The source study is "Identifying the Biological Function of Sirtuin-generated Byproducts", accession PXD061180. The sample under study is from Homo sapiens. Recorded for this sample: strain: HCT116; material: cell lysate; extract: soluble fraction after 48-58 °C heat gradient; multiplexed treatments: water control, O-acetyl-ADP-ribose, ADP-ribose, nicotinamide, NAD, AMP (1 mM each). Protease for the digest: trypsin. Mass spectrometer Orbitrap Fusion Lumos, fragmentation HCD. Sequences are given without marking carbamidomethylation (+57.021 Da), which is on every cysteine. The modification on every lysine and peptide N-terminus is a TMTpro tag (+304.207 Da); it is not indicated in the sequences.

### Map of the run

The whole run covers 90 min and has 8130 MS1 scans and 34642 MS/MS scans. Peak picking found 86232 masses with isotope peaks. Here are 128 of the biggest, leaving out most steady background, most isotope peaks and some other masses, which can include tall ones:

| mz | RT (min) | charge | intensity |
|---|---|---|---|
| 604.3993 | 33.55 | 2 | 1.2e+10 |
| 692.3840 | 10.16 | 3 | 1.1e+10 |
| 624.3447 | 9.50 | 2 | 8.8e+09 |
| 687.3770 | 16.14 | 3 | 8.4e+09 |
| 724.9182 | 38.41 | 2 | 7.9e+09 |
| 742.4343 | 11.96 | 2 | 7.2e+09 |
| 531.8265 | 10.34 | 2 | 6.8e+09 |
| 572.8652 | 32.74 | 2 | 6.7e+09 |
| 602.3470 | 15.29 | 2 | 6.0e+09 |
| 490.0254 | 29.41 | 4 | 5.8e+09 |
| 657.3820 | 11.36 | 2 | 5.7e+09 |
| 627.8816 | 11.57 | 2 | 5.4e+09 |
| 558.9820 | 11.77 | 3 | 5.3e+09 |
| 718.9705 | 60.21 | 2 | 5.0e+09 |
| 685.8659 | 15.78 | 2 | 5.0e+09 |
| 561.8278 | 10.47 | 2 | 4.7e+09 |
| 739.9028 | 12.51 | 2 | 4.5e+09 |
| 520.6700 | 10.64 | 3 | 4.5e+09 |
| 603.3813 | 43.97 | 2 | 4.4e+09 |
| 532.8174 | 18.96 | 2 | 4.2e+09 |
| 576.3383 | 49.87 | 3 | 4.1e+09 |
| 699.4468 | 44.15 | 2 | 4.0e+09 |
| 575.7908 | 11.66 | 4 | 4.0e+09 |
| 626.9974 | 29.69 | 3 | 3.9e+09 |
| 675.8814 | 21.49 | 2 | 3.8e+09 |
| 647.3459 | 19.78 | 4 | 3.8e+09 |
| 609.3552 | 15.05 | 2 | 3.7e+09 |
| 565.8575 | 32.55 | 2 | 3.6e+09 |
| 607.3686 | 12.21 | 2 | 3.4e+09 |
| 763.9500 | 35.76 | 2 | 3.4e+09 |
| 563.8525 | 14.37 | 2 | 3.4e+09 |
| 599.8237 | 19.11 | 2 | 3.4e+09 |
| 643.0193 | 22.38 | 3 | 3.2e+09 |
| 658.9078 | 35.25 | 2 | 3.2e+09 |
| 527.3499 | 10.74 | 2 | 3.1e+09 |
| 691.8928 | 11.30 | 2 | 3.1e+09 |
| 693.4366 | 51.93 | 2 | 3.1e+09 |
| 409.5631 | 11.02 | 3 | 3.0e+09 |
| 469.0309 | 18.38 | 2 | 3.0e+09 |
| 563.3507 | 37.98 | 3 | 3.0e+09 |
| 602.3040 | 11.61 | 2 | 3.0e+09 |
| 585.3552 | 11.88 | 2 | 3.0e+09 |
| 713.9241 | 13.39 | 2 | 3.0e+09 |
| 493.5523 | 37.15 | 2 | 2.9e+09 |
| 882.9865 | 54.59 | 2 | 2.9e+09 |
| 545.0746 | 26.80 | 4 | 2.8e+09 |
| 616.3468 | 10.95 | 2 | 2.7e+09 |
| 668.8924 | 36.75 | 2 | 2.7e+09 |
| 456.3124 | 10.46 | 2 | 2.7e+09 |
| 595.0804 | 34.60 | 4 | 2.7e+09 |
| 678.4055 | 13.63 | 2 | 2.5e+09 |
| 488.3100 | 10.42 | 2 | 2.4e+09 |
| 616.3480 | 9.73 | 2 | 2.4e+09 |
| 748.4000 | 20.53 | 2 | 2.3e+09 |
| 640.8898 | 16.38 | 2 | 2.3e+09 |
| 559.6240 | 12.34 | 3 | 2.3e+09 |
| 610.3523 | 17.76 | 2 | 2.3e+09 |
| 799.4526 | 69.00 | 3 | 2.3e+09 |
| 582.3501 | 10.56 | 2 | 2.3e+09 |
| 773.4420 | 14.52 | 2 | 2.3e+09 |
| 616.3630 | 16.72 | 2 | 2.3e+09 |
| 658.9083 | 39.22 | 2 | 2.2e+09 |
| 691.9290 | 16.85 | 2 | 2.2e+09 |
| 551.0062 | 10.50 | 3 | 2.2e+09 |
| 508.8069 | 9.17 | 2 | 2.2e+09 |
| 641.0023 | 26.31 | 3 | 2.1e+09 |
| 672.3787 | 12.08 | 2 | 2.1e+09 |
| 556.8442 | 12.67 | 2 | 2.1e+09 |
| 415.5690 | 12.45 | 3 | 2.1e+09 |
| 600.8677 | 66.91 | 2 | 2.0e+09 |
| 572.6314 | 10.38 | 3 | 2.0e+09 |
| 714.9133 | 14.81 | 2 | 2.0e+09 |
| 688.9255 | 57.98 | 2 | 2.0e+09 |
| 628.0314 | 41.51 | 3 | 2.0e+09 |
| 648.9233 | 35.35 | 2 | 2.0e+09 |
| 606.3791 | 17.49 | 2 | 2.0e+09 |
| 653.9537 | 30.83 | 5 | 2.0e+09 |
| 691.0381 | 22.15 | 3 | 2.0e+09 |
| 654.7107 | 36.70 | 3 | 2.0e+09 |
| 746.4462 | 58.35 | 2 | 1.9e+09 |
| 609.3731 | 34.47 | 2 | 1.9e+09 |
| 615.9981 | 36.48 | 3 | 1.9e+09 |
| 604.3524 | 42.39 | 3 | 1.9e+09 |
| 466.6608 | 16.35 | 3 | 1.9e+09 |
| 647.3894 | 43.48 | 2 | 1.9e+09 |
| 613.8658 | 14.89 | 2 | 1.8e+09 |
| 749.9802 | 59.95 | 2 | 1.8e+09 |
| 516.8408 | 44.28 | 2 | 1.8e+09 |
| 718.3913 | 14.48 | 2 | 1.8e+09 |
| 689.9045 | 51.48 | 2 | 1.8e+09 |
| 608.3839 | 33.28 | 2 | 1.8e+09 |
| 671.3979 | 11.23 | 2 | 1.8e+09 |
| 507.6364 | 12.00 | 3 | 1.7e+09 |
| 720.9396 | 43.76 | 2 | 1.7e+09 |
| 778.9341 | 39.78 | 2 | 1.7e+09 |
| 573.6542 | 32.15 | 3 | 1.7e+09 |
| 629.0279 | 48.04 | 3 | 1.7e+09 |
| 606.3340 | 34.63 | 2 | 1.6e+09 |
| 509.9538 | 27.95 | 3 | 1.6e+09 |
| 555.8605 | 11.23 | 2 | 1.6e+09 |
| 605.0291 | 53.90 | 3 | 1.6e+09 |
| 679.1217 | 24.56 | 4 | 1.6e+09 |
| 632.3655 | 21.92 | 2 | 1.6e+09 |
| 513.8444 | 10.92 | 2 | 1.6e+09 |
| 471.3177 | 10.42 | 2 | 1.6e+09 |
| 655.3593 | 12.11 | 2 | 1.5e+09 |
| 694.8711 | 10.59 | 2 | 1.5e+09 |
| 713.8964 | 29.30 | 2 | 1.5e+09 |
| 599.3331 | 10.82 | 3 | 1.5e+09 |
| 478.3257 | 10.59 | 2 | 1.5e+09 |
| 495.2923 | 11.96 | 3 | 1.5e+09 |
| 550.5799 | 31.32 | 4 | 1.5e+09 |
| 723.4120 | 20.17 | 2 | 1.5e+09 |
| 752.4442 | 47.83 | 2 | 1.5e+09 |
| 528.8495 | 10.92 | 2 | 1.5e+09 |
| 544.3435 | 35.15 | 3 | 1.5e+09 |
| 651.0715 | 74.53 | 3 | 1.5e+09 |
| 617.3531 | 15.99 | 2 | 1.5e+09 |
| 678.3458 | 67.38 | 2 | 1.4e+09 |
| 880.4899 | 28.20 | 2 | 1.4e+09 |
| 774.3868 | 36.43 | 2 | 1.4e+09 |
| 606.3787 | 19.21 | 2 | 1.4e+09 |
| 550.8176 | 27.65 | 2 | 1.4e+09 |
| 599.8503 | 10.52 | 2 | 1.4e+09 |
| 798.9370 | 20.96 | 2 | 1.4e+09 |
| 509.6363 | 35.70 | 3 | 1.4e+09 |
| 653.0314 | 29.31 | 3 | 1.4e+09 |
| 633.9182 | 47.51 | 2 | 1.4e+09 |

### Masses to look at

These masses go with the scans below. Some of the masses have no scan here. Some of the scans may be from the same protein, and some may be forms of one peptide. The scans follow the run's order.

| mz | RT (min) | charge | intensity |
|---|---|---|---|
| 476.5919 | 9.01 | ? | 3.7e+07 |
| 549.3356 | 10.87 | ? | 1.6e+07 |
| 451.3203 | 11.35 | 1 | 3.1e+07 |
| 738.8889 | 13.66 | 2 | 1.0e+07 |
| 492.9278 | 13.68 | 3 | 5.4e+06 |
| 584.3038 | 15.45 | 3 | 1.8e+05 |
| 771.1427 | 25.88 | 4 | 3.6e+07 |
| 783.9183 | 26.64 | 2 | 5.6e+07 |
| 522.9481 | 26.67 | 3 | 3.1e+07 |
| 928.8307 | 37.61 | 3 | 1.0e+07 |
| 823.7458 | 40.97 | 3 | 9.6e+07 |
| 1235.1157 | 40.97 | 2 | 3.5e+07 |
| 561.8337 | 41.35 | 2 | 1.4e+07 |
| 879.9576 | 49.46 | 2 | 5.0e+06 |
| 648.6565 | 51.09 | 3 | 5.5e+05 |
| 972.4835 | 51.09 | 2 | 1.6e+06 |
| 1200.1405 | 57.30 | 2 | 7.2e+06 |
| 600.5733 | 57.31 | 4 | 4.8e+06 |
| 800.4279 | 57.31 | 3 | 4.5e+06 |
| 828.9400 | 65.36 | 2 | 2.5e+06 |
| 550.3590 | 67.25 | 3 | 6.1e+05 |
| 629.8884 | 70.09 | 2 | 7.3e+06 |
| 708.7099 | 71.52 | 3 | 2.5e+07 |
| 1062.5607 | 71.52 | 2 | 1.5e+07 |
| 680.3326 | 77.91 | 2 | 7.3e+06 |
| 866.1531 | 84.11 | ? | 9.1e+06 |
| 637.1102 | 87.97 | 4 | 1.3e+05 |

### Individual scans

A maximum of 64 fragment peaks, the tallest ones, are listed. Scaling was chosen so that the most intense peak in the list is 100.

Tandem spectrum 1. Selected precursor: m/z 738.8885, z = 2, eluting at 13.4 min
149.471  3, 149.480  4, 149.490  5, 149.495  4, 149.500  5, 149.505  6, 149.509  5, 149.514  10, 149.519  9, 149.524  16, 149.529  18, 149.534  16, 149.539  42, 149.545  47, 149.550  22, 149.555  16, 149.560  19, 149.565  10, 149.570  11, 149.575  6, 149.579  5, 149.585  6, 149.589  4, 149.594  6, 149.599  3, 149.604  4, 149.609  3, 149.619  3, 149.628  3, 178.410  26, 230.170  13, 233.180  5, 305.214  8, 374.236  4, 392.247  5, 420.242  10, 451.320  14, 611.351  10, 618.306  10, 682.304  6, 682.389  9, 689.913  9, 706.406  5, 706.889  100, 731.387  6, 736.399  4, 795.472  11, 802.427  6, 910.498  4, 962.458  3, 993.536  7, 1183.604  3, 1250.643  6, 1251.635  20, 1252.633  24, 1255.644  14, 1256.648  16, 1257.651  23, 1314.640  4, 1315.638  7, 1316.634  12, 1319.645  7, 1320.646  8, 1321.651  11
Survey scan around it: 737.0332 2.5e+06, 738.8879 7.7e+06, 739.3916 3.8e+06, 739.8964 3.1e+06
Match: DM[Oxidation]DLACK (90%)
Ions assigned:
149.471  3 [?], 149.480  4 [?], 149.490  5 [?], 149.495  4 [?], 149.500  5 [?], 149.505  6 [?], 149.509  5 [?], 149.514  10 [?], 149.519  9 [?], 149.524  16 [?], 149.529  18 [?], 149.534  16 [?], 149.539  42 [?], 149.545  47 [?], 149.550  22 [?], 149.555  16 [?], 149.560  19 [?], 149.565  10 [?], 149.570  11 [?], 149.575  6 [?], 149.579  5 [?], 149.585  6 [?], 149.589  4 [?], 149.594  6 [?], 149.599  3 [?], 149.604  4 [?], 149.609  3 [?], 149.619  3 [?], 149.628  3 [?], 178.410  26 [?], 230.170  13 [?], 233.180  5 [?], 305.214  8 [tag ion], 374.236  4 [?], 392.247  5 [a(1)], 420.242  10 [b(1)], 451.320  14 [y(1)], 611.351  10 [y(2)], 618.306  10 [b(3)-CH4SO], 682.304  6 [b(3)], 682.389  9 [y(3)], 689.913  9 [?], 706.406  5 [?], 706.889  100 [precursor-CH4SO++], 731.387  6 [b(4)-CH4SO], 736.399  4 [?], 795.472  11 [y(4)], 802.427  6 [b(5)-CH4SO], 910.498  4 [y(5)], 962.458  3 [b(6)-CH4SO], 993.536  7 [y(6)-CH4SO], 1183.604  3 [?], 1250.643  6 [?], 1251.635  20 [?], 1252.633  24 [?], 1255.644  14 [?], 1256.648  16 [?], 1257.651  23 [?], 1314.640  4 [?], 1315.638  7 [?], 1316.634  12 [?], 1319.645  7 [?], 1320.646  8 [?], 1321.651  11 [?]

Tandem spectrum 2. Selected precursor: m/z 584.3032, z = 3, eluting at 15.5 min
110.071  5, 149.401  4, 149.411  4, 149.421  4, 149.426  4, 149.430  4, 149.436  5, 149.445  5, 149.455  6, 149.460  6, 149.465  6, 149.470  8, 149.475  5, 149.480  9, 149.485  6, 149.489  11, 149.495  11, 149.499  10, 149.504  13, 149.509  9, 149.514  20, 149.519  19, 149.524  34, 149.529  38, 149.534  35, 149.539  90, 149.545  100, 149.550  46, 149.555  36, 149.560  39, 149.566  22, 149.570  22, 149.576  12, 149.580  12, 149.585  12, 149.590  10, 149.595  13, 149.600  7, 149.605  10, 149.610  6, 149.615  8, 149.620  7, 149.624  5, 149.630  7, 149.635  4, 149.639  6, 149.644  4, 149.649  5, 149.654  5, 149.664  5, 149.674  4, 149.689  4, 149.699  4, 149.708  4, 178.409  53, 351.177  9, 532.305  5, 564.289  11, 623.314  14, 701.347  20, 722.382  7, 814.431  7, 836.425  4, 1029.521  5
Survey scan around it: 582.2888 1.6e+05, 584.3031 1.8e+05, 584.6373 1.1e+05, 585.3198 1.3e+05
Match: TGCVNTLHFNQR (60%)
Ions assigned:
110.071  5 [imm H], 149.401  4 [?], 149.411  4 [?], 149.421  4 [?], 149.426  4 [?], 149.430  4 [?], 149.436  5 [?], 149.445  5 [?], 149.455  6 [?], 149.460  6 [?], 149.465  6 [?], 149.470  8 [?], 149.475  5 [?], 149.480  9 [?], 149.485  6 [?], 149.489  11 [?], 149.495  11 [?], 149.499  10 [?], 149.504  13 [?], 149.509  9 [?], 149.514  20 [?], 149.519  19 [?], 149.524  34 [?], 149.529  38 [?], 149.534  35 [?], 149.539  90 [?], 149.545  100 [?], 149.550  46 [?], 149.555  36 [?], 149.560  39 [?], 149.566  22 [?], 149.570  22 [?], 149.576  12 [?], 149.580  12 [?], 149.585  12 [?], 149.590  10 [?], 149.595  13 [?], 149.600  7 [?], 149.605  10 [?], 149.610  6 [?], 149.615  8 [?], 149.620  7 [?], 149.624  5 [?], 149.630  7 [?], 149.635  4 [?], 149.639  6 [?], 149.644  4 [?], 149.649  5 [?], 149.654  5 [?], 149.664  5 [?], 149.674  4 [?], 149.689  4 [?], 149.699  4 [?], 149.708  4 [?], 178.409  53 [?], 351.177  9 [y(5)++], 532.305  5 [?], 564.289  11 [y(4)], 623.314  14 [b(3)], 701.347  20 [y(5)], 722.382  7 [b(4)], 814.431  7 [y(6)], 836.425  4 [b(5)], 1029.521  5 [y(8)]

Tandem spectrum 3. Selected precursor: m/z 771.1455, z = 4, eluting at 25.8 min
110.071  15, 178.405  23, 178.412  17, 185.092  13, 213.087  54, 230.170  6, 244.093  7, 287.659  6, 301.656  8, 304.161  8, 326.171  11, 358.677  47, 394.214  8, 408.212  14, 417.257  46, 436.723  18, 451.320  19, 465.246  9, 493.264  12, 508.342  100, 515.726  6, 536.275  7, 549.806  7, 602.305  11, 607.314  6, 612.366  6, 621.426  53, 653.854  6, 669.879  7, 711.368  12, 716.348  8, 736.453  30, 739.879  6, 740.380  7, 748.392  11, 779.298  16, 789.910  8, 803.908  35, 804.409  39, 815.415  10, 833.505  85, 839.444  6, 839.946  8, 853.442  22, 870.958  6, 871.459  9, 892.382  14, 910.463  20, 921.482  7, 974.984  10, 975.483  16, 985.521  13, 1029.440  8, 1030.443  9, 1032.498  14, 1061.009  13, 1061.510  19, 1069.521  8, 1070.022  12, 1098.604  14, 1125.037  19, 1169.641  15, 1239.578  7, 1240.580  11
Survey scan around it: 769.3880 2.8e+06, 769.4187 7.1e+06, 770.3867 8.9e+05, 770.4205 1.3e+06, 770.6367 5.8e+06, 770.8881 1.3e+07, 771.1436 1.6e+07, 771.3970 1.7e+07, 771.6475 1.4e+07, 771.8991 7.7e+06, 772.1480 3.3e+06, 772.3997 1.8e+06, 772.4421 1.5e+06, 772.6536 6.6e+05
Match: CHNVGLLAHDGQVNEDGQPDLGK (99%)
Ions assigned:
110.071  15 [imm H], 178.405  23 [?], 178.412  17 [?], 185.092  13 [internal-PD-CO], 213.087  54 [internal-PD], 230.170  6 [?], 244.093  7 [internal-NE], 287.659  6 [?], 301.656  8 [b(2)++], 304.161  8 [?], 326.171  11 [internal-PDL], 358.677  47 [b(3)++], 394.214  8 [?], 408.212  14 [b(4)++], 417.257  46 [y(5)++], 436.723  18 [b(5)++], 451.320  19 [y(1)], 465.246  9 [b(1)], 493.264  12 [b(6)++], 508.342  100 [y(2)], 515.726  6 [?], 536.275  7 [b(12)+++], 549.806  7 [b(7)++], 602.305  11 [b(2)], 607.314  6 [b(14)+++], 612.366  6 [?], 621.426  53 [y(3)], 653.854  6 [b(9)++], 669.879  7 [?], 711.368  12 [b(10)++], 716.348  8 [b(3)], 736.453  30 [y(4)], 739.879  6 [b(11)++], 740.380  7 [b(11)++ isotope], 748.392  11 [?], 779.298  16 [?], 789.910  8 [?], 803.908  35 [b(12)++], 804.409  39 [b(12)++ isotope], 815.415  10 [b(4)], 833.505  85 [y(5)], 839.444  6 [?], 839.946  8 [?], 853.442  22 [b(13)++], 870.958  6 [?], 871.459  9 [?], 892.382  14 [?], 910.463  20 [b(14)++], 921.482  7 [?], 974.984  10 [b(15)++], 975.483  16 [b(15)++ isotope], 985.521  13 [b(6)], 1029.440  8 [?], 1030.443  9 [?], 1032.498  14 [b(16)++], 1061.009  13 [b(17)++], 1061.510  19 [b(17)++ isotope], 1069.521  8 [?], 1070.022  12 [?], 1098.604  14 [b(7)], 1125.037  19 [b(18)++], 1169.641  15 [b(8)], 1239.578  7 [?], 1240.580  11 [?]

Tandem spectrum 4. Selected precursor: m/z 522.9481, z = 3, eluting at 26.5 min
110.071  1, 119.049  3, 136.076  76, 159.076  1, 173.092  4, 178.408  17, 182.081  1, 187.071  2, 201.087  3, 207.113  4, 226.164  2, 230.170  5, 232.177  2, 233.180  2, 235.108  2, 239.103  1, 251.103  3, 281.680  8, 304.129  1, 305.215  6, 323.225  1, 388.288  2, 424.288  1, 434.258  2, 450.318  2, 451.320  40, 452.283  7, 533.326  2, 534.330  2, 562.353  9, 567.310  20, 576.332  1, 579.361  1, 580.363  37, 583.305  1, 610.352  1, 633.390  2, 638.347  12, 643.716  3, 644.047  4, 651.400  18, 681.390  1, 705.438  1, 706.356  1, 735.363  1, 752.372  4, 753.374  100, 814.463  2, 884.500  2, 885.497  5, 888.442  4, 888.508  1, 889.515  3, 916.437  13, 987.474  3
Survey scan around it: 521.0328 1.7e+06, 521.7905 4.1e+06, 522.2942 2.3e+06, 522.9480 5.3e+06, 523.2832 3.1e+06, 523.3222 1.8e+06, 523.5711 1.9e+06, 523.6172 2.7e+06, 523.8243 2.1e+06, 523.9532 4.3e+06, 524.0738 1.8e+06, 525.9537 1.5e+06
Match: FDADYAEK (99%)
Ions assigned:
110.071  1 [?], 119.049  3 [?], 136.076  76 [imm Y], 159.076  1 [internal-DA-CO], 173.092  4 [internal-AE-CO], 178.408  17 [?], 182.081  1 [?], 187.071  2 [internal-DA], 201.087  3 [internal-AE], 207.113  4 [internal-YA-CO], 226.164  2 [y(1)++], 230.170  5 [?], 232.177  2 [?], 233.180  2 [?], 235.108  2 [internal-YA], 239.103  1 [?], 251.103  3 [?], 281.680  8 [y(2)-H2O++], 304.129  1 [?], 305.215  6 [tag ion], 323.225  1 [?], 388.288  2 [?], 424.288  1 [a(1)], 434.258  2 [?], 450.318  2 [?], 451.320  40 [y(1)], 452.283  7 [b(1)], 533.326  2 [?], 534.330  2 [?], 562.353  9 [y(2)-H2O], 567.310  20 [b(2)], 576.332  1 [?], 579.361  1 [?], 580.363  37 [y(2)], 583.305  1 [?], 610.352  1 [a(3)], 633.390  2 [y(3)-H2O], 638.347  12 [b(3)], 643.716  3 [?], 644.047  4 [?], 651.400  18 [y(3)], 681.390  1 [?], 705.438  1 [?], 706.356  1 [?], 735.363  1 [b(4)-H2O], 752.372  4 [?], 753.374  100 [b(4)], 814.463  2 [y(4)], 884.500  2 [?], 885.497  5 [?], 888.442  4 [a(5)], 888.508  1 [?], 889.515  3 [?], 916.437  13 [b(5)], 987.474  3 [b(6)]

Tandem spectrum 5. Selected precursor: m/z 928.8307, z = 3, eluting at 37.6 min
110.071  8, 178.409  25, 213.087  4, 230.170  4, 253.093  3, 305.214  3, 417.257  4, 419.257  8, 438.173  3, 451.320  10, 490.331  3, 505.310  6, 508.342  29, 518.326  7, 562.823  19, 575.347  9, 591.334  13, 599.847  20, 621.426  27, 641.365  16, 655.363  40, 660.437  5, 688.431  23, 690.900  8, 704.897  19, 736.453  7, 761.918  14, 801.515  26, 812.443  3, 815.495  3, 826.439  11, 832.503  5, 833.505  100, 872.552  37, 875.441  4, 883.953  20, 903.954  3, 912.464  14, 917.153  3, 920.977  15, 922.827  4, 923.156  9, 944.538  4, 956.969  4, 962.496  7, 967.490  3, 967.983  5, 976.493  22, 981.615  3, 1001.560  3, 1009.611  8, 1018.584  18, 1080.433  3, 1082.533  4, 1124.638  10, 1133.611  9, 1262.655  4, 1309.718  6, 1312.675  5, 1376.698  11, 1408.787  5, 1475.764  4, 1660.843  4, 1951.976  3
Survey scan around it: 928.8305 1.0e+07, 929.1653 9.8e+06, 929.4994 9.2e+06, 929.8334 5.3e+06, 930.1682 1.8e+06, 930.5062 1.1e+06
Compared with scan 3, this peptide measures about 297.08 Da lighter. Recurring here: that scan's y(1), y(2), y(3), y(4), y(5) and y(5)++. Moved by the same mass: that scan's b(3) to 419.257 (b(1) here), b(4) to 518.326 (b(2) here), b(6) to 688.431 (b(4) here), b(7) to 801.515 (b(5) here), b(8) to 872.552 (b(6) here).
Match: NVGLLAHDGQVNEDGQPDLGK (99%)
Ions assigned:
110.071  8 [imm H], 178.409  25 [?], 213.087  4 [internal-PD], 230.170  4 [?], 253.093  3 [internal-HD], 305.214  3 [tag ion], 417.257  4 [y(5)++], 419.257  8 [b(1)], 438.173  3 [internal-HDGQ], 451.320  10 [y(1)], 490.331  3 [a(2)], 505.310  6 [b(7)++], 508.342  29 [y(2)], 518.326  7 [b(2)], 562.823  19 [b(8)++], 575.347  9 [b(3)], 591.334  13 [b(9)++], 599.847  20 [?], 621.426  27 [y(3)], 641.365  16 [?], 655.363  40 [b(10)++], 660.437  5 [a(4)], 688.431  23 [b(4)], 690.900  8 [?], 704.897  19 [b(11)++], 736.453  7 [y(4)], 761.918  14 [b(12)++], 801.515  26 [b(5)], 812.443  3 [?], 815.495  3 [y(5)-H2O], 826.439  11 [b(13)++], 832.503  5 [?], 833.505  100 [y(5)], 872.552  37 [b(6)], 875.441  4 [b(14)-NH3++], 883.953  20 [b(14)++], 903.954  3 [b(15)-NH3++], 912.464  14 [b(15)++], 917.153  3 [?], 920.977  15 [?], 922.827  4 [precursor-H2O+++], 923.156  9 [precursor-NH3+++], 944.538  4 [y(6)-NH3], 956.969  4 [y(15)++], 962.496  7 [?], 967.490  3 [b(16)-H2O++], 967.983  5 [b(16)-NH3++], 976.493  22 [b(16)++], 981.615  3 [a(7)], 1001.560  3 [y(7)-NH3], 1009.611  8 [b(7)], 1018.584  18 [y(7)], 1080.433  3 [?], 1082.533  4 [b(18)++], 1124.638  10 [b(8)], 1133.611  9 [y(8)], 1262.655  4 [y(9)], 1309.718  6 [b(10)], 1312.675  5 [?], 1376.698  11 [y(10)], 1408.787  5 [b(11)], 1475.764  4 [y(11)], 1660.843  4 [y(13)], 1951.976  3 [b(16)]

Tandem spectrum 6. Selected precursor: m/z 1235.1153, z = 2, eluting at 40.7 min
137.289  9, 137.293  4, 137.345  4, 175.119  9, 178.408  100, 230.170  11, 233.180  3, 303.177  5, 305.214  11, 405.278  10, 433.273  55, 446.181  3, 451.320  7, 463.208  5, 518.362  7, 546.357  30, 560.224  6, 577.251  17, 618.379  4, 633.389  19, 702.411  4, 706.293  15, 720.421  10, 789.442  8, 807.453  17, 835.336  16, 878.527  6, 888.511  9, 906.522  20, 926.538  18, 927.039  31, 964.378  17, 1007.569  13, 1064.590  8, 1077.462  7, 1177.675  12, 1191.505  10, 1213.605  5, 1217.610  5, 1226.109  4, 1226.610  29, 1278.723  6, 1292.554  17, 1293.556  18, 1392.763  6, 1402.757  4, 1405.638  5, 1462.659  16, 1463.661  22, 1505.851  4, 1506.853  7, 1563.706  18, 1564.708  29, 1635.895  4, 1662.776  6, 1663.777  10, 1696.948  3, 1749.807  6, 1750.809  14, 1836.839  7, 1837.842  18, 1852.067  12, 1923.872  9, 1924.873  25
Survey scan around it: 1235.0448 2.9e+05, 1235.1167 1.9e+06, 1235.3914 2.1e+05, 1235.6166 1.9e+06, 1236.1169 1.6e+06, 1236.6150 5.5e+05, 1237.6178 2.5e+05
Match: QLSSSVTGLTNIEEENCQR (99%)
Ions assigned:
137.289  9 [?], 137.293  4 [?], 137.345  4 [?], 175.119  9 [y(1)], 178.408  100 [?], 230.170  11 [?], 233.180  3 [?], 303.177  5 [y(2)], 305.214  11 [tag ion], 405.278  10 [a(1)], 433.273  55 [b(1)], 446.181  3 [y(3)-NH3], 451.320  7 [?], 463.208  5 [y(3)], 518.362  7 [a(2)], 546.357  30 [b(2)], 560.224  6 [y(4)-NH3], 577.251  17 [y(4)], 618.379  4 [?], 633.389  19 [b(3)], 702.411  4 [b(4)-H2O], 706.293  15 [y(5)], 720.421  10 [b(4)], 789.442  8 [b(5)-H2O], 807.453  17 [b(5)], 835.336  16 [y(6)], 878.527  6 [a(6)], 888.511  9 [b(6)-H2O], 906.522  20 [b(6)], 926.538  18 [?], 927.039  31 [?], 964.378  17 [y(7)], 1007.569  13 [b(7)], 1064.590  8 [b(8)], 1077.462  7 [y(8)], 1177.675  12 [b(9)], 1191.505  10 [y(9)], 1213.605  5 [?], 1217.610  5 [?], 1226.109  4 [precursor-H2O++], 1226.610  29 [precursor-NH3++], 1278.723  6 [b(10)], 1292.554  17 [y(10)], 1293.556  18 [y(10) isotope], 1392.763  6 [b(11)], 1402.757  4 [?], 1405.638  5 [y(11)], 1462.659  16 [y(12)], 1463.661  22 [y(12) isotope], 1505.851  4 [b(12)], 1506.853  7 [b(12) isotope], 1563.706  18 [y(13)], 1564.708  29 [y(13) isotope], 1635.895  4 [?], 1662.776  6 [y(14)], 1663.777  10 [y(14) isotope], 1696.948  3 [?], 1749.807  6 [y(15)], 1750.809  14 [?], 1836.839  7 [y(16)], 1837.842  18 [?], 1852.067  12 [?], 1923.872  9 [y(17)], 1924.873  25 [?]

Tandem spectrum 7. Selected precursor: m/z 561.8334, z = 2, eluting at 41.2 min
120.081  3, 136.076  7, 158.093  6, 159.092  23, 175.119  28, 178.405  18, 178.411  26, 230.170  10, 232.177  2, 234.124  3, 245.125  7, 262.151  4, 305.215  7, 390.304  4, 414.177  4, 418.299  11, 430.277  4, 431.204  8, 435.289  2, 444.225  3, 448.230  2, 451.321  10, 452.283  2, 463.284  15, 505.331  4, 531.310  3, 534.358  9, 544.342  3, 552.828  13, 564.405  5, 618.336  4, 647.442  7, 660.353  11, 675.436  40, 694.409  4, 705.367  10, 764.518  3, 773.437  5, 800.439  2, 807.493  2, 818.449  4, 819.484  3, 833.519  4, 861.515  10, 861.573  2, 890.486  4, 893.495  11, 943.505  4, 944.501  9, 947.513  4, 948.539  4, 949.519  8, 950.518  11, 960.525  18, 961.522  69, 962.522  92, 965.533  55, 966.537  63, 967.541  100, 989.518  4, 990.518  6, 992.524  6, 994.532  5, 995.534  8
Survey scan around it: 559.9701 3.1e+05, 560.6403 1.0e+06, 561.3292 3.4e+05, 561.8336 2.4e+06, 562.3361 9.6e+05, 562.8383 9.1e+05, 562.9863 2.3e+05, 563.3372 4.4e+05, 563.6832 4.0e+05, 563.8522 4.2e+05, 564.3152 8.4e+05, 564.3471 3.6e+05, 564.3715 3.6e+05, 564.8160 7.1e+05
Match: LSGLWSR (95%)
Ions assigned:
120.081  3 [?], 136.076  7 [?], 158.093  6 [y(1)-NH3], 159.092  23 [imm W], 175.119  28 [y(1)], 178.405  18 [?], 178.411  26 [?], 230.170  10 [?], 232.177  2 [?], 234.124  3 [?], 245.125  7 [y(2)-NH3], 262.151  4 [y(2)], 305.215  7 [tag ion], 390.304  4 [a(1)], 414.177  4 [?], 418.299  11 [b(1)], 430.277  4 [?], 431.204  8 [y(3)-NH3], 435.289  2 [?], 444.225  3 [internal-SGLW], 448.230  2 [y(3)], 451.321  10 [?], 452.283  2 [?], 463.284  15 [?], 505.331  4 [b(2)], 531.310  3 [?], 534.358  9 [a(3)], 544.342  3 [b(3)-H2O], 552.828  13 [precursor-H2O++], 564.405  5 [?], 618.336  4 [y(5)], 647.442  7 [a(4)], 660.353  11 [?], 675.436  40 [b(4)], 694.409  4 [?], 705.367  10 [y(6)], 764.518  3 [?], 773.437  5 [?], 800.439  2 [?], 807.493  2 [?], 818.449  4 [?], 819.484  3 [?], 833.519  4 [a(5)], 861.515  10 [b(5)], 861.573  2 [?], 890.486  4 [?], 893.495  11 [?], 943.505  4 [?], 944.501  9 [?], 947.513  4 [?], 948.539  4 [b(6)], 949.519  8 [?], 950.518  11 [?], 960.525  18 [?], 961.522  69 [?], 962.522  92 [?], 965.533  55 [?], 966.537  63 [?], 967.541  100 [?], 989.518  4 [?], 990.518  6 [?], 992.524  6 [?], 994.532  5 [?], 995.534  8 [?]

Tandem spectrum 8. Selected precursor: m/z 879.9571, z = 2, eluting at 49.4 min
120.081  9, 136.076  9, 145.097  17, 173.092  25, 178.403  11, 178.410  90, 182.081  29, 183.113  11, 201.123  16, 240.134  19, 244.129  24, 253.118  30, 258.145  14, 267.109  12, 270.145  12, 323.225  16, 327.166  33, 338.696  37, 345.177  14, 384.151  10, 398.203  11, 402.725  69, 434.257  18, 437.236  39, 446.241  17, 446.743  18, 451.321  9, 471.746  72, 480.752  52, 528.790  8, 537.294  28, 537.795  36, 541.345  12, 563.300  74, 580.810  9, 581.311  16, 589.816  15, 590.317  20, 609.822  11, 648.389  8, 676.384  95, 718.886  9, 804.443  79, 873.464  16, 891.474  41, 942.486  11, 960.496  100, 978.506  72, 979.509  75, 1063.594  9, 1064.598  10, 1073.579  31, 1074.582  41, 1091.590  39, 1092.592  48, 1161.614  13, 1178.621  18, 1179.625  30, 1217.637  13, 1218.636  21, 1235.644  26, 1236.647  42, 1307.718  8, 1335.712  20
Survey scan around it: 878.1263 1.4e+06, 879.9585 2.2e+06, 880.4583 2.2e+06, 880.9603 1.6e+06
Match: EEIQSSISGVTAAY (99%)
Ions assigned:
120.081  9 [?], 136.076  9 [imm Y], 145.097  17 [internal-TA-CO], 173.092  25 [internal-TA], 178.403  11 [?], 178.410  90 [?], 182.081  29 [y(1)], 183.113  11 [internal-SI-H2O], 201.123  16 [internal-SI], 240.134  19 [internal-ISG-H2O], 244.129  24 [internal-SGV], 253.118  30 [y(2)], 258.145  14 [internal-ISG], 267.109  12 [?], 270.145  12 [?], 323.225  16 [?], 327.166  33 [?], 338.696  37 [?], 345.177  14 [internal-SISG], 384.151  10 [?], 398.203  11 [?], 402.725  69 [?], 434.257  18 [b(1)], 437.236  39 [?], 446.241  17 [?], 446.743  18 [?], 451.321  9 [?], 471.746  72 [?], 480.752  52 [?], 528.790  8 [?], 537.294  28 [?], 537.795  36 [?], 541.345  12 [?], 563.300  74 [b(2)], 580.810  9 [?], 581.311  16 [?], 589.816  15 [?], 590.317  20 [?], 609.822  11 [?], 648.389  8 [a(3)], 676.384  95 [b(3)], 718.886  9 [?], 804.443  79 [b(4)], 873.464  16 [b(5)-H2O], 891.474  41 [b(5)], 942.486  11 [?], 960.496  100 [b(6)-H2O], 978.506  72 [b(6)], 979.509  75 [b(6) isotope], 1063.594  9 [a(7)], 1064.598  10 [a(7) isotope], 1073.579  31 [b(7)-H2O], 1074.582  41 [b(7)-H2O isotope], 1091.590  39 [b(7)], 1092.592  48 [b(7) isotope], 1161.614  13 [?], 1178.621  18 [b(8)], 1179.625  30 [?], 1217.637  13 [b(9)-H2O], 1218.636  21 [?], 1235.644  26 [b(9)], 1236.647  42 [?], 1307.718  8 [?], 1335.712  20 [?]

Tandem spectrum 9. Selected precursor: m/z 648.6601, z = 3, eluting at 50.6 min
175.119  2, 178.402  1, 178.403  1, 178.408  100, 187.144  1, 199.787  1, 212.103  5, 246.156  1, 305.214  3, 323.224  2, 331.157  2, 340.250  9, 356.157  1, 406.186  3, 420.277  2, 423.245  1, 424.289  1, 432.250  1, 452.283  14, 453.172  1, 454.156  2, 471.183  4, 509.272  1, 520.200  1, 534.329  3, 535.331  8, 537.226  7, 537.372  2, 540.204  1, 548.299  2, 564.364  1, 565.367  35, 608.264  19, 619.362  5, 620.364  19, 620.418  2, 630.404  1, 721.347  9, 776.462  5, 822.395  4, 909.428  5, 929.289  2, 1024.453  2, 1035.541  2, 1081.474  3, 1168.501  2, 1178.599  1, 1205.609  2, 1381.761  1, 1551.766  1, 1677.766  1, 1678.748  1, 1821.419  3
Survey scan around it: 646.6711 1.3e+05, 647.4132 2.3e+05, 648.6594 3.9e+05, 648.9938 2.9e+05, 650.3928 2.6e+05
Match: FLPNSGDSTLAMCAR (99%)
Ions assigned:
175.119  2 [y(1)], 178.402  1 [?], 178.403  1 [?], 178.408  100 [?], 187.144  1 [?], 199.787  1 [?], 212.103  5 [?], 246.156  1 [y(2)], 305.214  3 [tag ion], 323.224  2 [?], 331.157  2 [?], 340.250  9 [?], 356.157  1 [internal-PNSG], 406.186  3 [y(3)], 420.277  2 [?], 423.245  1 [?], 424.289  1 [a(1)], 432.250  1 [?], 452.283  14 [b(1)], 453.172  1 [?], 454.156  2 [?], 471.183  4 [internal-PNSGD], 509.272  1 [?], 520.200  1 [y(4)-NH3], 534.329  3 [?], 535.331  8 [?], 537.226  7 [y(4)], 537.372  2 [a(2)], 540.204  1 [?], 548.299  2 [?], 564.364  1 [?], 565.367  35 [b(2)], 608.264  19 [y(5)], 619.362  5 [?], 620.364  19 [?], 620.418  2 [?], 630.404  1 [?], 721.347  9 [y(6)], 776.462  5 [b(4)], 822.395  4 [y(7)], 909.428  5 [y(8)], 929.289  2 [?], 1024.453  2 [y(9)], 1035.541  2 [b(7)], 1081.474  3 [y(10)], 1168.501  2 [y(11)], 1178.599  1 [?], 1205.609  2 [b(9)-H2O], 1381.761  1 [?], 1551.766  1 [?], 1677.766  1 [?], 1678.748  1 [?], 1821.419  3 [?]

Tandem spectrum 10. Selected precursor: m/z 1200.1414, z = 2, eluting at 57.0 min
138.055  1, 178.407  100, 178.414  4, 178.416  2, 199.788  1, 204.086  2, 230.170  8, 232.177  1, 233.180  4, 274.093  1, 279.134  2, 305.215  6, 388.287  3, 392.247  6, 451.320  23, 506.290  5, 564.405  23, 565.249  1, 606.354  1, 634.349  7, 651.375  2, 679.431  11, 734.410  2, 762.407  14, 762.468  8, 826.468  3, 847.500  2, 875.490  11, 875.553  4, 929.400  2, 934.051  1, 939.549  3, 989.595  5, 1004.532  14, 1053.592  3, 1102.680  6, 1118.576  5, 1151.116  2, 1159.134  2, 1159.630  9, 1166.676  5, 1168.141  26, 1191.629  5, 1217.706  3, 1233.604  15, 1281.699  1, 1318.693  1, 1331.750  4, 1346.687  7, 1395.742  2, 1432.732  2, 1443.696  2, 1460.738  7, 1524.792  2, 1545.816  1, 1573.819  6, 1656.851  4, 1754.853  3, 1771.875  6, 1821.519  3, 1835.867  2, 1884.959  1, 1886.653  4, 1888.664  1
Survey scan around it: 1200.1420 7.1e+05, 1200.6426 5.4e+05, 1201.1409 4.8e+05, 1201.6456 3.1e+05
Match: SNQQLENDLNLM[Oxidation]DIK (99%)
Ions assigned:
138.055  1 [?], 178.407  100 [?], 178.414  4 [?], 178.416  2 [?], 199.788  1 [?], 204.086  2 [?], 230.170  8 [?], 232.177  1 [?], 233.180  4 [?], 274.093  1 [?], 279.134  2 [?], 305.215  6 [tag ion], 388.287  3 [?], 392.247  6 [b(1)], 451.320  23 [y(1)], 506.290  5 [b(2)], 564.405  23 [y(2)], 565.249  1 [?], 606.354  1 [a(3)], 634.349  7 [b(3)], 651.375  2 [?], 679.431  11 [y(3)], 734.410  2 [a(4)], 762.407  14 [b(4)], 762.468  8 [y(4)-CH4SO], 826.468  3 [y(4)], 847.500  2 [a(5)], 875.490  11 [b(5)], 875.553  4 [y(5)-CH4SO], 929.400  2 [?], 934.051  1 [?], 939.549  3 [y(5)], 989.595  5 [y(6)-CH4SO], 1004.532  14 [b(6)], 1053.592  3 [y(6)], 1102.680  6 [y(7)-CH4SO], 1118.576  5 [b(7)], 1151.116  2 [?], 1159.134  2 [?], 1159.630  9 [?], 1166.676  5 [y(7)], 1168.141  26 [precursor-CH4SO++], 1191.629  5 [precursor-NH3++], 1217.706  3 [y(8)-CH4SO], 1233.604  15 [b(8)], 1281.699  1 [y(8)], 1318.693  1 [a(9)], 1331.750  4 [y(9)-CH4SO], 1346.687  7 [b(9)], 1395.742  2 [y(9)], 1432.732  2 [a(10)], 1443.696  2 [b(10)-NH3], 1460.738  7 [b(10)], 1524.792  2 [y(10)], 1545.816  1 [a(11)], 1573.819  6 [b(11)], 1656.851  4 [b(12)-CH4SO], 1754.853  3 [?], 1771.875  6 [b(13)-CH4SO], 1821.519  3 [?], 1835.867  2 [b(13)], 1884.959  1 [b(14)-CH4SO], 1886.653  4 [?], 1888.664  1 [?]

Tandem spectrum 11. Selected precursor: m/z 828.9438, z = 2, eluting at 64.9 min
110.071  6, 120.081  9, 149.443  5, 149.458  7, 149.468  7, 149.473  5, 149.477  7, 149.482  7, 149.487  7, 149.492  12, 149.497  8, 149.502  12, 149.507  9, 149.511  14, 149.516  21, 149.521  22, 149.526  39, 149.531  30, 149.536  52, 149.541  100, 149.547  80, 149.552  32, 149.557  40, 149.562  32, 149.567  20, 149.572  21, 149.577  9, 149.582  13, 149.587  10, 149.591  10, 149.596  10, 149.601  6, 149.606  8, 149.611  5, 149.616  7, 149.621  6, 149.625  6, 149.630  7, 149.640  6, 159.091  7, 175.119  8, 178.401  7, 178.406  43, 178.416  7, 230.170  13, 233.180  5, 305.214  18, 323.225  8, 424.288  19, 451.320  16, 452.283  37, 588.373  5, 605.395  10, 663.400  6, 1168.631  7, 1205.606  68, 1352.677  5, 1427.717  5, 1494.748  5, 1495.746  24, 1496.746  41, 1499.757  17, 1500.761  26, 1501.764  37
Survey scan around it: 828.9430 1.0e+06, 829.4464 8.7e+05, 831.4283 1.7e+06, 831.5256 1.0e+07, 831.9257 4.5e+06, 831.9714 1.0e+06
Match: FPGQSSFLWQR (90%)
Ions assigned:
110.071  6 [?], 120.081  9 [imm F], 149.443  5 [?], 149.458  7 [?], 149.468  7 [?], 149.473  5 [?], 149.477  7 [?], 149.482  7 [?], 149.487  7 [?], 149.492  12 [?], 149.497  8 [?], 149.502  12 [?], 149.507  9 [?], 149.511  14 [?], 149.516  21 [?], 149.521  22 [?], 149.526  39 [?], 149.531  30 [?], 149.536  52 [?], 149.541  100 [?], 149.547  80 [?], 149.552  32 [?], 149.557  40 [?], 149.562  32 [?], 149.567  20 [?], 149.572  21 [?], 149.577  9 [?], 149.582  13 [?], 149.587  10 [?], 149.591  10 [?], 149.596  10 [?], 149.601  6 [?], 149.606  8 [?], 149.611  5 [?], 149.616  7 [?], 149.621  6 [?], 149.625  6 [?], 149.630  7 [?], 149.640  6 [?], 159.091  7 [imm W], 175.119  8 [y(1)], 178.401  7 [?], 178.406  43 [?], 178.416  7 [?], 230.170  13 [?], 233.180  5 [?], 305.214  18 [tag ion], 323.225  8 [?], 424.288  19 [a(1)], 451.320  16 [?], 452.283  37 [b(1)], 588.373  5 [?], 605.395  10 [?], 663.400  6 [?], 1168.631  7 [b(8)], 1205.606  68 [y(10)], 1352.677  5 [?], 1427.717  5 [?], 1494.748  5 [?], 1495.746  24 [?], 1496.746  41 [?], 1499.757  17 [?], 1500.761  26 [?], 1501.764  37 [?]

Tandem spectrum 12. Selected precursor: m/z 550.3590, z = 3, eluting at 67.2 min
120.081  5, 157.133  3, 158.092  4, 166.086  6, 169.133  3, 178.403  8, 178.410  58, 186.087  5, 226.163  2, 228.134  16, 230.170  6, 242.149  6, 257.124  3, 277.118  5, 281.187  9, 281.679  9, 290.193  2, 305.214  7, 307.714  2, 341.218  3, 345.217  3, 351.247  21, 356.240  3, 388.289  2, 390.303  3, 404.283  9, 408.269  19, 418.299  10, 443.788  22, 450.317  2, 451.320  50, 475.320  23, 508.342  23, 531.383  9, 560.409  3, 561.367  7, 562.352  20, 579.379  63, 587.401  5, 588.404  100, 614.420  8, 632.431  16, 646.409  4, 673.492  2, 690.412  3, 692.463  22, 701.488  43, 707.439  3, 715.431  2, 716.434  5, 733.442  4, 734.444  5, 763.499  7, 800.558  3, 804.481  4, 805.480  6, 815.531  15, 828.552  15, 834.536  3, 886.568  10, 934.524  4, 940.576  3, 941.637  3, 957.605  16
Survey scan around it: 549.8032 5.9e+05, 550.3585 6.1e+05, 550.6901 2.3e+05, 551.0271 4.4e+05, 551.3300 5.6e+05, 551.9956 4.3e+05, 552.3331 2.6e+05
Match: VALINAAIQK (99%)
Ions assigned:
120.081  5 [?], 157.133  3 [?], 158.092  4 [internal-NA-CO], 166.086  6 [?], 169.133  3 [?], 178.403  8 [?], 178.410  58 [?], 186.087  5 [internal-NA], 226.163  2 [y(1)++], 228.134  16 [internal-IN], 230.170  6 [?], 242.149  6 [internal-IQ], 257.124  3 [internal-NAA], 277.118  5 [?], 281.187  9 [?], 281.679  9 [y(2)-NH3++], 290.193  2 [y(2)++], 305.214  7 [tag ion], 307.714  2 [?], 341.218  3 [internal-LIN], 345.217  3 [?], 351.247  21 [?], 356.240  3 [?], 388.289  2 [?], 390.303  3 [?], 404.283  9 [b(1)], 408.269  19 [?], 418.299  10 [?], 443.788  22 [?], 450.317  2 [?], 451.320  50 [y(1)], 475.320  23 [b(2)], 508.342  23 [?], 531.383  9 [?], 560.409  3 [a(3)], 561.367  7 [y(2)-H2O], 562.352  20 [y(2)-NH3], 579.379  63 [y(2)], 587.401  5 [?], 588.404  100 [b(3)], 614.420  8 [?], 632.431  16 [?], 646.409  4 [?], 673.492  2 [a(4)], 690.412  3 [?], 692.463  22 [y(3)], 701.488  43 [b(4)], 707.439  3 [?], 715.431  2 [?], 716.434  5 [?], 733.442  4 [?], 734.444  5 [?], 763.499  7 [y(4)], 800.558  3 [?], 804.481  4 [?], 805.480  6 [?], 815.531  15 [b(5)], 828.552  15 [?], 834.536  3 [y(5)], 886.568  10 [b(6)], 934.524  4 [?], 940.576  3 [b(7)-NH3], 941.637  3 [?], 957.605  16 [b(7)]

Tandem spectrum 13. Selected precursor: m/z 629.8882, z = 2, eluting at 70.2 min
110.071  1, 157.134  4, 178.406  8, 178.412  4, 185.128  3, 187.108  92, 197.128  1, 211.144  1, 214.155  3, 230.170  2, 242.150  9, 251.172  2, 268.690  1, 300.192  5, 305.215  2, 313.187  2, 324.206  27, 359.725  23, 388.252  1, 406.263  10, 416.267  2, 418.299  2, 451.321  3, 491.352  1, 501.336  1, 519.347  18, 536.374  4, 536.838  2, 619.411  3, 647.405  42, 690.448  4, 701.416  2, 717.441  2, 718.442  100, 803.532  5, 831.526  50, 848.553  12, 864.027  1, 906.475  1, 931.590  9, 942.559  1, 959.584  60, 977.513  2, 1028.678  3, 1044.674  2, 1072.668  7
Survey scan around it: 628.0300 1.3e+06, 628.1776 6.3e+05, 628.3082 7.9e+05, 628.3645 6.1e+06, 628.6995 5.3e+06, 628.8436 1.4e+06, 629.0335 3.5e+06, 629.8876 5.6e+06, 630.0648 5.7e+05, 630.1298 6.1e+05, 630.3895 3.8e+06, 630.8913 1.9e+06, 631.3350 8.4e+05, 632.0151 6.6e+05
Match: TLQALQIPA (99%)
Ions assigned:
110.071  1 [?], 157.134  4 [internal-AL-CO], 178.406  8 [?], 178.412  4 [?], 185.128  3 [internal-AL], 187.108  92 [y(2)], 197.128  1 [?], 211.144  1 [internal-IP], 214.155  3 [internal-LQ-CO], 230.170  2 [?], 242.150  9 [internal-LQ], 251.172  2 [?], 268.690  1 [?], 300.192  5 [y(3)], 305.215  2 [tag ion], 313.187  2 [internal-LQA], 324.206  27 [?], 359.725  23 [?], 388.252  1 [?], 406.263  10 [b(1)], 416.267  2 [?], 418.299  2 [?], 451.321  3 [?], 491.352  1 [a(2)], 501.336  1 [b(2)-H2O], 519.347  18 [b(2)], 536.374  4 [?], 536.838  2 [?], 619.411  3 [a(3)], 647.405  42 [b(3)], 690.448  4 [a(4)], 701.416  2 [b(4)-NH3], 717.441  2 [?], 718.442  100 [b(4)], 803.532  5 [a(5)], 831.526  50 [b(5)], 848.553  12 [?], 864.027  1 [?], 906.475  1 [?], 931.590  9 [a(6)], 942.559  1 [b(6)-NH3], 959.584  60 [b(6)], 977.513  2 [?], 1028.678  3 [?], 1044.674  2 [a(7)], 1072.668  7 [b(7)]

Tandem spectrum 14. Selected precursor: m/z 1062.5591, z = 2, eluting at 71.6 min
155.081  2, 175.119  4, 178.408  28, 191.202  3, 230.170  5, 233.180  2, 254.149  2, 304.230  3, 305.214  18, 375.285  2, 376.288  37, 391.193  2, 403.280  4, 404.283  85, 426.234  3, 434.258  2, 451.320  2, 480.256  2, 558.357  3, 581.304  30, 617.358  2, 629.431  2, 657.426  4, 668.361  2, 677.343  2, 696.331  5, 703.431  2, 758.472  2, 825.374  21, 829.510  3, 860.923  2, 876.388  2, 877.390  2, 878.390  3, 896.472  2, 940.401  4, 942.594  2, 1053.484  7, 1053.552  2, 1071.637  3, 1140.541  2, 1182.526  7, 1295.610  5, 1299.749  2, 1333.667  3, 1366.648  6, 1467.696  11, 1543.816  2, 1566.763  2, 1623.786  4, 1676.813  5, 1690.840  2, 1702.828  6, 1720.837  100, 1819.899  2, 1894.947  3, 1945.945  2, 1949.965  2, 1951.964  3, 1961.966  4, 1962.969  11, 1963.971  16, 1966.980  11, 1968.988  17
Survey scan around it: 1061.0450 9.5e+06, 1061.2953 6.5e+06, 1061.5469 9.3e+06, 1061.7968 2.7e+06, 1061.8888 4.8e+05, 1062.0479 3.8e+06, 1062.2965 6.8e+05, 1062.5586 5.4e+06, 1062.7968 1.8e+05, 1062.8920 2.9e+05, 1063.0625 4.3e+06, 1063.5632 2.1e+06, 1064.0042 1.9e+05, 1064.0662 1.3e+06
Match: VPGVTAIELDEDTGTFR (99%)
Ions assigned:
155.081  2 [internal-PG], 175.119  4 [y(1)], 178.408  28 [?], 191.202  3 [?], 230.170  5 [?], 233.180  2 [?], 254.149  2 [internal-PGV], 304.230  3 [?], 305.214  18 [tag ion], 375.285  2 [?], 376.288  37 [a(1)], 391.193  2 [?], 403.280  4 [?], 404.283  85 [b(1)], 426.234  3 [internal-PGVTA], 434.258  2 [?], 451.320  2 [?], 480.256  2 [y(4)], 558.357  3 [b(3)], 581.304  30 [y(5)], 617.358  2 [?], 629.431  2 [a(4)], 657.426  4 [b(4)], 668.361  2 [?], 677.343  2 [?], 696.331  5 [y(6)], 703.431  2 [?], 758.472  2 [b(5)], 825.374  21 [y(7)], 829.510  3 [b(6)], 860.923  2 [y(16)++], 876.388  2 [?], 877.390  2 [?], 878.390  3 [?], 896.472  2 [?], 940.401  4 [y(8)], 942.594  2 [b(7)], 1053.484  7 [y(9)], 1053.552  2 [precursor-H2O++], 1071.637  3 [b(8)], 1140.541  2 [?], 1182.526  7 [y(10)], 1295.610  5 [y(11)], 1299.749  2 [b(10)], 1333.667  3 [?], 1366.648  6 [y(12)], 1467.696  11 [y(13)], 1543.816  2 [b(12)], 1566.763  2 [y(14)], 1623.786  4 [y(15)], 1676.813  5 [?], 1690.840  2 [?], 1702.828  6 [y(16)-H2O], 1720.837  100 [y(16)], 1819.899  2 [?], 1894.947  3 [?], 1945.945  2 [?], 1949.965  2 [?], 1951.964  3 [?], 1961.966  4 [?], 1962.969  11 [?], 1963.971  16 [?], 1966.980  11 [?], 1968.988  17 [?]

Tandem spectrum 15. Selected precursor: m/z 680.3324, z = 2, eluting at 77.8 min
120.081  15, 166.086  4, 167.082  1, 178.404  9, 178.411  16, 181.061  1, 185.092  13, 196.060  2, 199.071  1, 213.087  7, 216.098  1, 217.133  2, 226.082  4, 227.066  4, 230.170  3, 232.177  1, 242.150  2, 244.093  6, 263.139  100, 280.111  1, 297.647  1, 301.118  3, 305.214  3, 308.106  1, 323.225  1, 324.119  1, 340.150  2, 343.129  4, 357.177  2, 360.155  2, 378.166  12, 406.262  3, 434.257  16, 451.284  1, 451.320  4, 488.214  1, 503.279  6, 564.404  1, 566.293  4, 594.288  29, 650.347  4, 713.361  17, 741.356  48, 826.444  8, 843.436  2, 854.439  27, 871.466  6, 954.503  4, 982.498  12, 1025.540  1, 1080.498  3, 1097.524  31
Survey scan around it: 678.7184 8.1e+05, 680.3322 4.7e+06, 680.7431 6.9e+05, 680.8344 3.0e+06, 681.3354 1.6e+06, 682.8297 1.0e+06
Match: ECFLQDPF (99%)
Ions assigned:
120.081  15 [imm F], 166.086  4 [y(1)], 167.082  1 [?], 178.404  9 [?], 178.411  16 [?], 181.061  1 [?], 185.092  13 [internal-DP-CO], 196.060  2 [?], 199.071  1 [?], 213.087  7 [internal-DP], 216.098  1 [internal-QD-CO], 217.133  2 [?], 226.082  4 [?], 227.066  4 [?], 230.170  3 [?], 232.177  1 [?], 242.150  2 [internal-LQ], 244.093  6 [internal-QD], 263.139  100 [y(2)], 280.111  1 [internal-CF-CO], 297.647  1 [?], 301.118  3 [?], 305.214  3 [tag ion], 308.106  1 [internal-CF], 323.225  1 [?], 324.119  1 [?], 340.150  2 [?], 343.129  4 [?], 357.177  2 [internal-LQD], 360.155  2 [y(3)-H2O], 378.166  12 [y(3)], 406.262  3 [a(1)], 434.257  16 [b(1)], 451.284  1 [?], 451.320  4 [?], 488.214  1 [y(4)-H2O], 503.279  6 [?], 564.404  1 [?], 566.293  4 [a(2)], 594.288  29 [b(2)], 650.347  4 [?], 713.361  17 [a(3)], 741.356  48 [b(3)], 826.444  8 [a(4)], 843.436  2 [?], 854.439  27 [b(4)], 871.466  6 [?], 954.503  4 [a(5)], 982.498  12 [b(5)], 1025.540  1 [?], 1080.498  3 [b(6)-NH3], 1097.524  31 [b(6)]

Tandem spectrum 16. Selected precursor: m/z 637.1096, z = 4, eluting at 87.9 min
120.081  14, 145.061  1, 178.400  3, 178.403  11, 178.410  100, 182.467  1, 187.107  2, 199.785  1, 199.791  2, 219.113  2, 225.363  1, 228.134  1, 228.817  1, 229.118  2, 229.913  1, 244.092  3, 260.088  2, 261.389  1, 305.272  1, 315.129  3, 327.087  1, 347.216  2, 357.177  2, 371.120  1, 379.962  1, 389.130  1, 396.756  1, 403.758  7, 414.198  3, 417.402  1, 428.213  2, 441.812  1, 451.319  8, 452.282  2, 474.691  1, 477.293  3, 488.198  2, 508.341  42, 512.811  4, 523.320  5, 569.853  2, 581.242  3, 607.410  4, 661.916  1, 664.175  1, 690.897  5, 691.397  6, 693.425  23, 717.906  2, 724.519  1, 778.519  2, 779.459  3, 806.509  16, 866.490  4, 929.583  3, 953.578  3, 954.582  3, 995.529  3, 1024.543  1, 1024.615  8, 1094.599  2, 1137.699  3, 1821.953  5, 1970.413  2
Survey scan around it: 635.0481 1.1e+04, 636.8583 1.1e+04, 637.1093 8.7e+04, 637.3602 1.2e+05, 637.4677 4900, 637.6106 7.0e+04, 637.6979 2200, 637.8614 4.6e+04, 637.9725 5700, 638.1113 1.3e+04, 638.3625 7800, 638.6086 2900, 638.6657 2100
Match: FALGIFAINEAVESGDVGK (99%)
Ions assigned:
120.081  14 [imm F], 145.061  1 [?], 178.400  3 [?], 178.403  11 [?], 178.410  100 [?], 182.467  1 [?], 187.107  2 [?], 199.785  1 [?], 199.791  2 [?], 219.113  2 [?], 225.363  1 [?], 228.134  1 [?], 228.817  1 [?], 229.118  2 [?], 229.913  1 [?], 244.092  3 [?], 260.088  2 [internal-SGD], 261.389  1 [?], 305.272  1 [?], 315.129  3 [internal-NEA], 327.087  1 [?], 347.216  2 [?], 357.177  2 [internal-INE], 371.120  1 [?], 379.962  1 [?], 389.130  1 [internal-ESGD], 396.756  1 [?], 403.758  7 [?], 414.198  3 [internal-NEAV], 417.402  1 [?], 428.213  2 [internal-AINE], 441.812  1 [?], 451.319  8 [y(1)], 452.282  2 [b(1)], 474.691  1 [?], 477.293  3 [?], 488.198  2 [?], 508.341  42 [y(2)], 512.811  4 [?], 523.320  5 [b(2)], 569.853  2 [?], 581.242  3 [?], 607.410  4 [y(3)], 661.916  1 [?], 664.175  1 [?], 690.897  5 [?], 691.397  6 [?], 693.425  23 [b(4)], 717.906  2 [?], 724.519  1 [?], 778.519  2 [a(5)], 779.459  3 [y(5)], 806.509  16 [b(5)], 866.490  4 [y(6)], 929.583  3 [?], 953.578  3 [b(6)], 954.582  3 [b(6) isotope], 995.529  3 [y(7)], 1024.543  1 [?], 1024.615  8 [b(7)], 1094.599  2 [y(8)], 1137.699  3 [b(8)], 1821.953  5 [?], 1970.413  2 [?]

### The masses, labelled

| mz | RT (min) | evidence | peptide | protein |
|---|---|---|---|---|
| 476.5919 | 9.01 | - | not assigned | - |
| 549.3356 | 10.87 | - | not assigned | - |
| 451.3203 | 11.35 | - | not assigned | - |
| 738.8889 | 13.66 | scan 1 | DM[Oxidation]DLACK | COA7 |
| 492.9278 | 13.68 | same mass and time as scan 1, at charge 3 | DM[Oxidation]DLACK | COA7 |
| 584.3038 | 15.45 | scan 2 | TGCVNTLHFNQR (uncertain) | DCAF8, if the peptide is right |
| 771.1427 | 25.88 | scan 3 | CHNVGLLAHDGQVNEDGQPDLGK | COA7 |
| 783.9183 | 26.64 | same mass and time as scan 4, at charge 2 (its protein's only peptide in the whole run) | FDADYAEK | SULT1A1 (or a close relative) (rests on one peptide) |
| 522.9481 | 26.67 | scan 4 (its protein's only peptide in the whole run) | FDADYAEK | SULT1A1 (or a close relative) (rests on one peptide) |
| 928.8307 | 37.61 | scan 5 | NVGLLAHDGQVNEDGQPDLGK | COA7 |
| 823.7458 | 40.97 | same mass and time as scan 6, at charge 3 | QLSSSVTGLTNIEEENCQR | IQGAP1 |
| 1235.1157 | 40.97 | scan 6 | QLSSSVTGLTNIEEENCQR | IQGAP1 |
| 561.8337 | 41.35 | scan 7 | LSGLWSR | TOR1AIP2 |
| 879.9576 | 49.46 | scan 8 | EEIQSSISGVTAAY | IQGAP1 |
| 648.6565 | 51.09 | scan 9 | FLPNSGDSTLAMCAR | DCAF8 |
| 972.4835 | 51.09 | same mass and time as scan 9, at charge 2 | FLPNSGDSTLAMCAR | DCAF8 |
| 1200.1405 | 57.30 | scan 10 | SNQQLENDLNLM[Oxidation]DIK | IQGAP1 |
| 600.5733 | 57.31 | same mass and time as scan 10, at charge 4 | SNQQLENDLNLM[Oxidation]DIK | IQGAP1 |
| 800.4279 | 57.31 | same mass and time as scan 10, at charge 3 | SNQQLENDLNLM[Oxidation]DIK | IQGAP1 |
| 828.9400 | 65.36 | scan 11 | FPGQSSFLWQR | TOR1AIP2 |
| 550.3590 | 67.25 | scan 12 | VALINAAIQK | IQGAP1 |
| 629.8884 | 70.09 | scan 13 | TLQALQIPA | IQGAP1 |
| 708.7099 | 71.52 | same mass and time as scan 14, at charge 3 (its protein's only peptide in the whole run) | VPGVTAIELDEDTGTFR | FXR1 (rests on one peptide) |
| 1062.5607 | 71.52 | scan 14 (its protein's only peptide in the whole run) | VPGVTAIELDEDTGTFR | FXR1 (rests on one peptide) |
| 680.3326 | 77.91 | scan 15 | ECFLQDPF | MIPEP |
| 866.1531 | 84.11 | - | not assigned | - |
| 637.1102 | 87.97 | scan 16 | FALGIFAINEAVESGDVGK | IQGAP1 |

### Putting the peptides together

- Scans 1, 3 and 5: 3 peptides of Cytochrome c oxidase assembly factor 7 (COA7, Q96BR5). These scans cover residues 111-133 and 167-173 of its 231 residues.
- Scans 6, 8, 10, 12, 13 and 16: 6 peptides of Ras GTPase-activating-like protein IQGAP1 (IQGAP1, P46940). These scans cover residues 392-401, 478-496, 557-565, 623-641, 723-736 and 902-916 of its 1657 residues.
- Scans 7 and 11: 2 peptides of Torsin-1A-interacting protein 2 (TOR1AIP2, Q8NFQ8). These scans cover residues 266-276 and 443-449 of its 470 residues.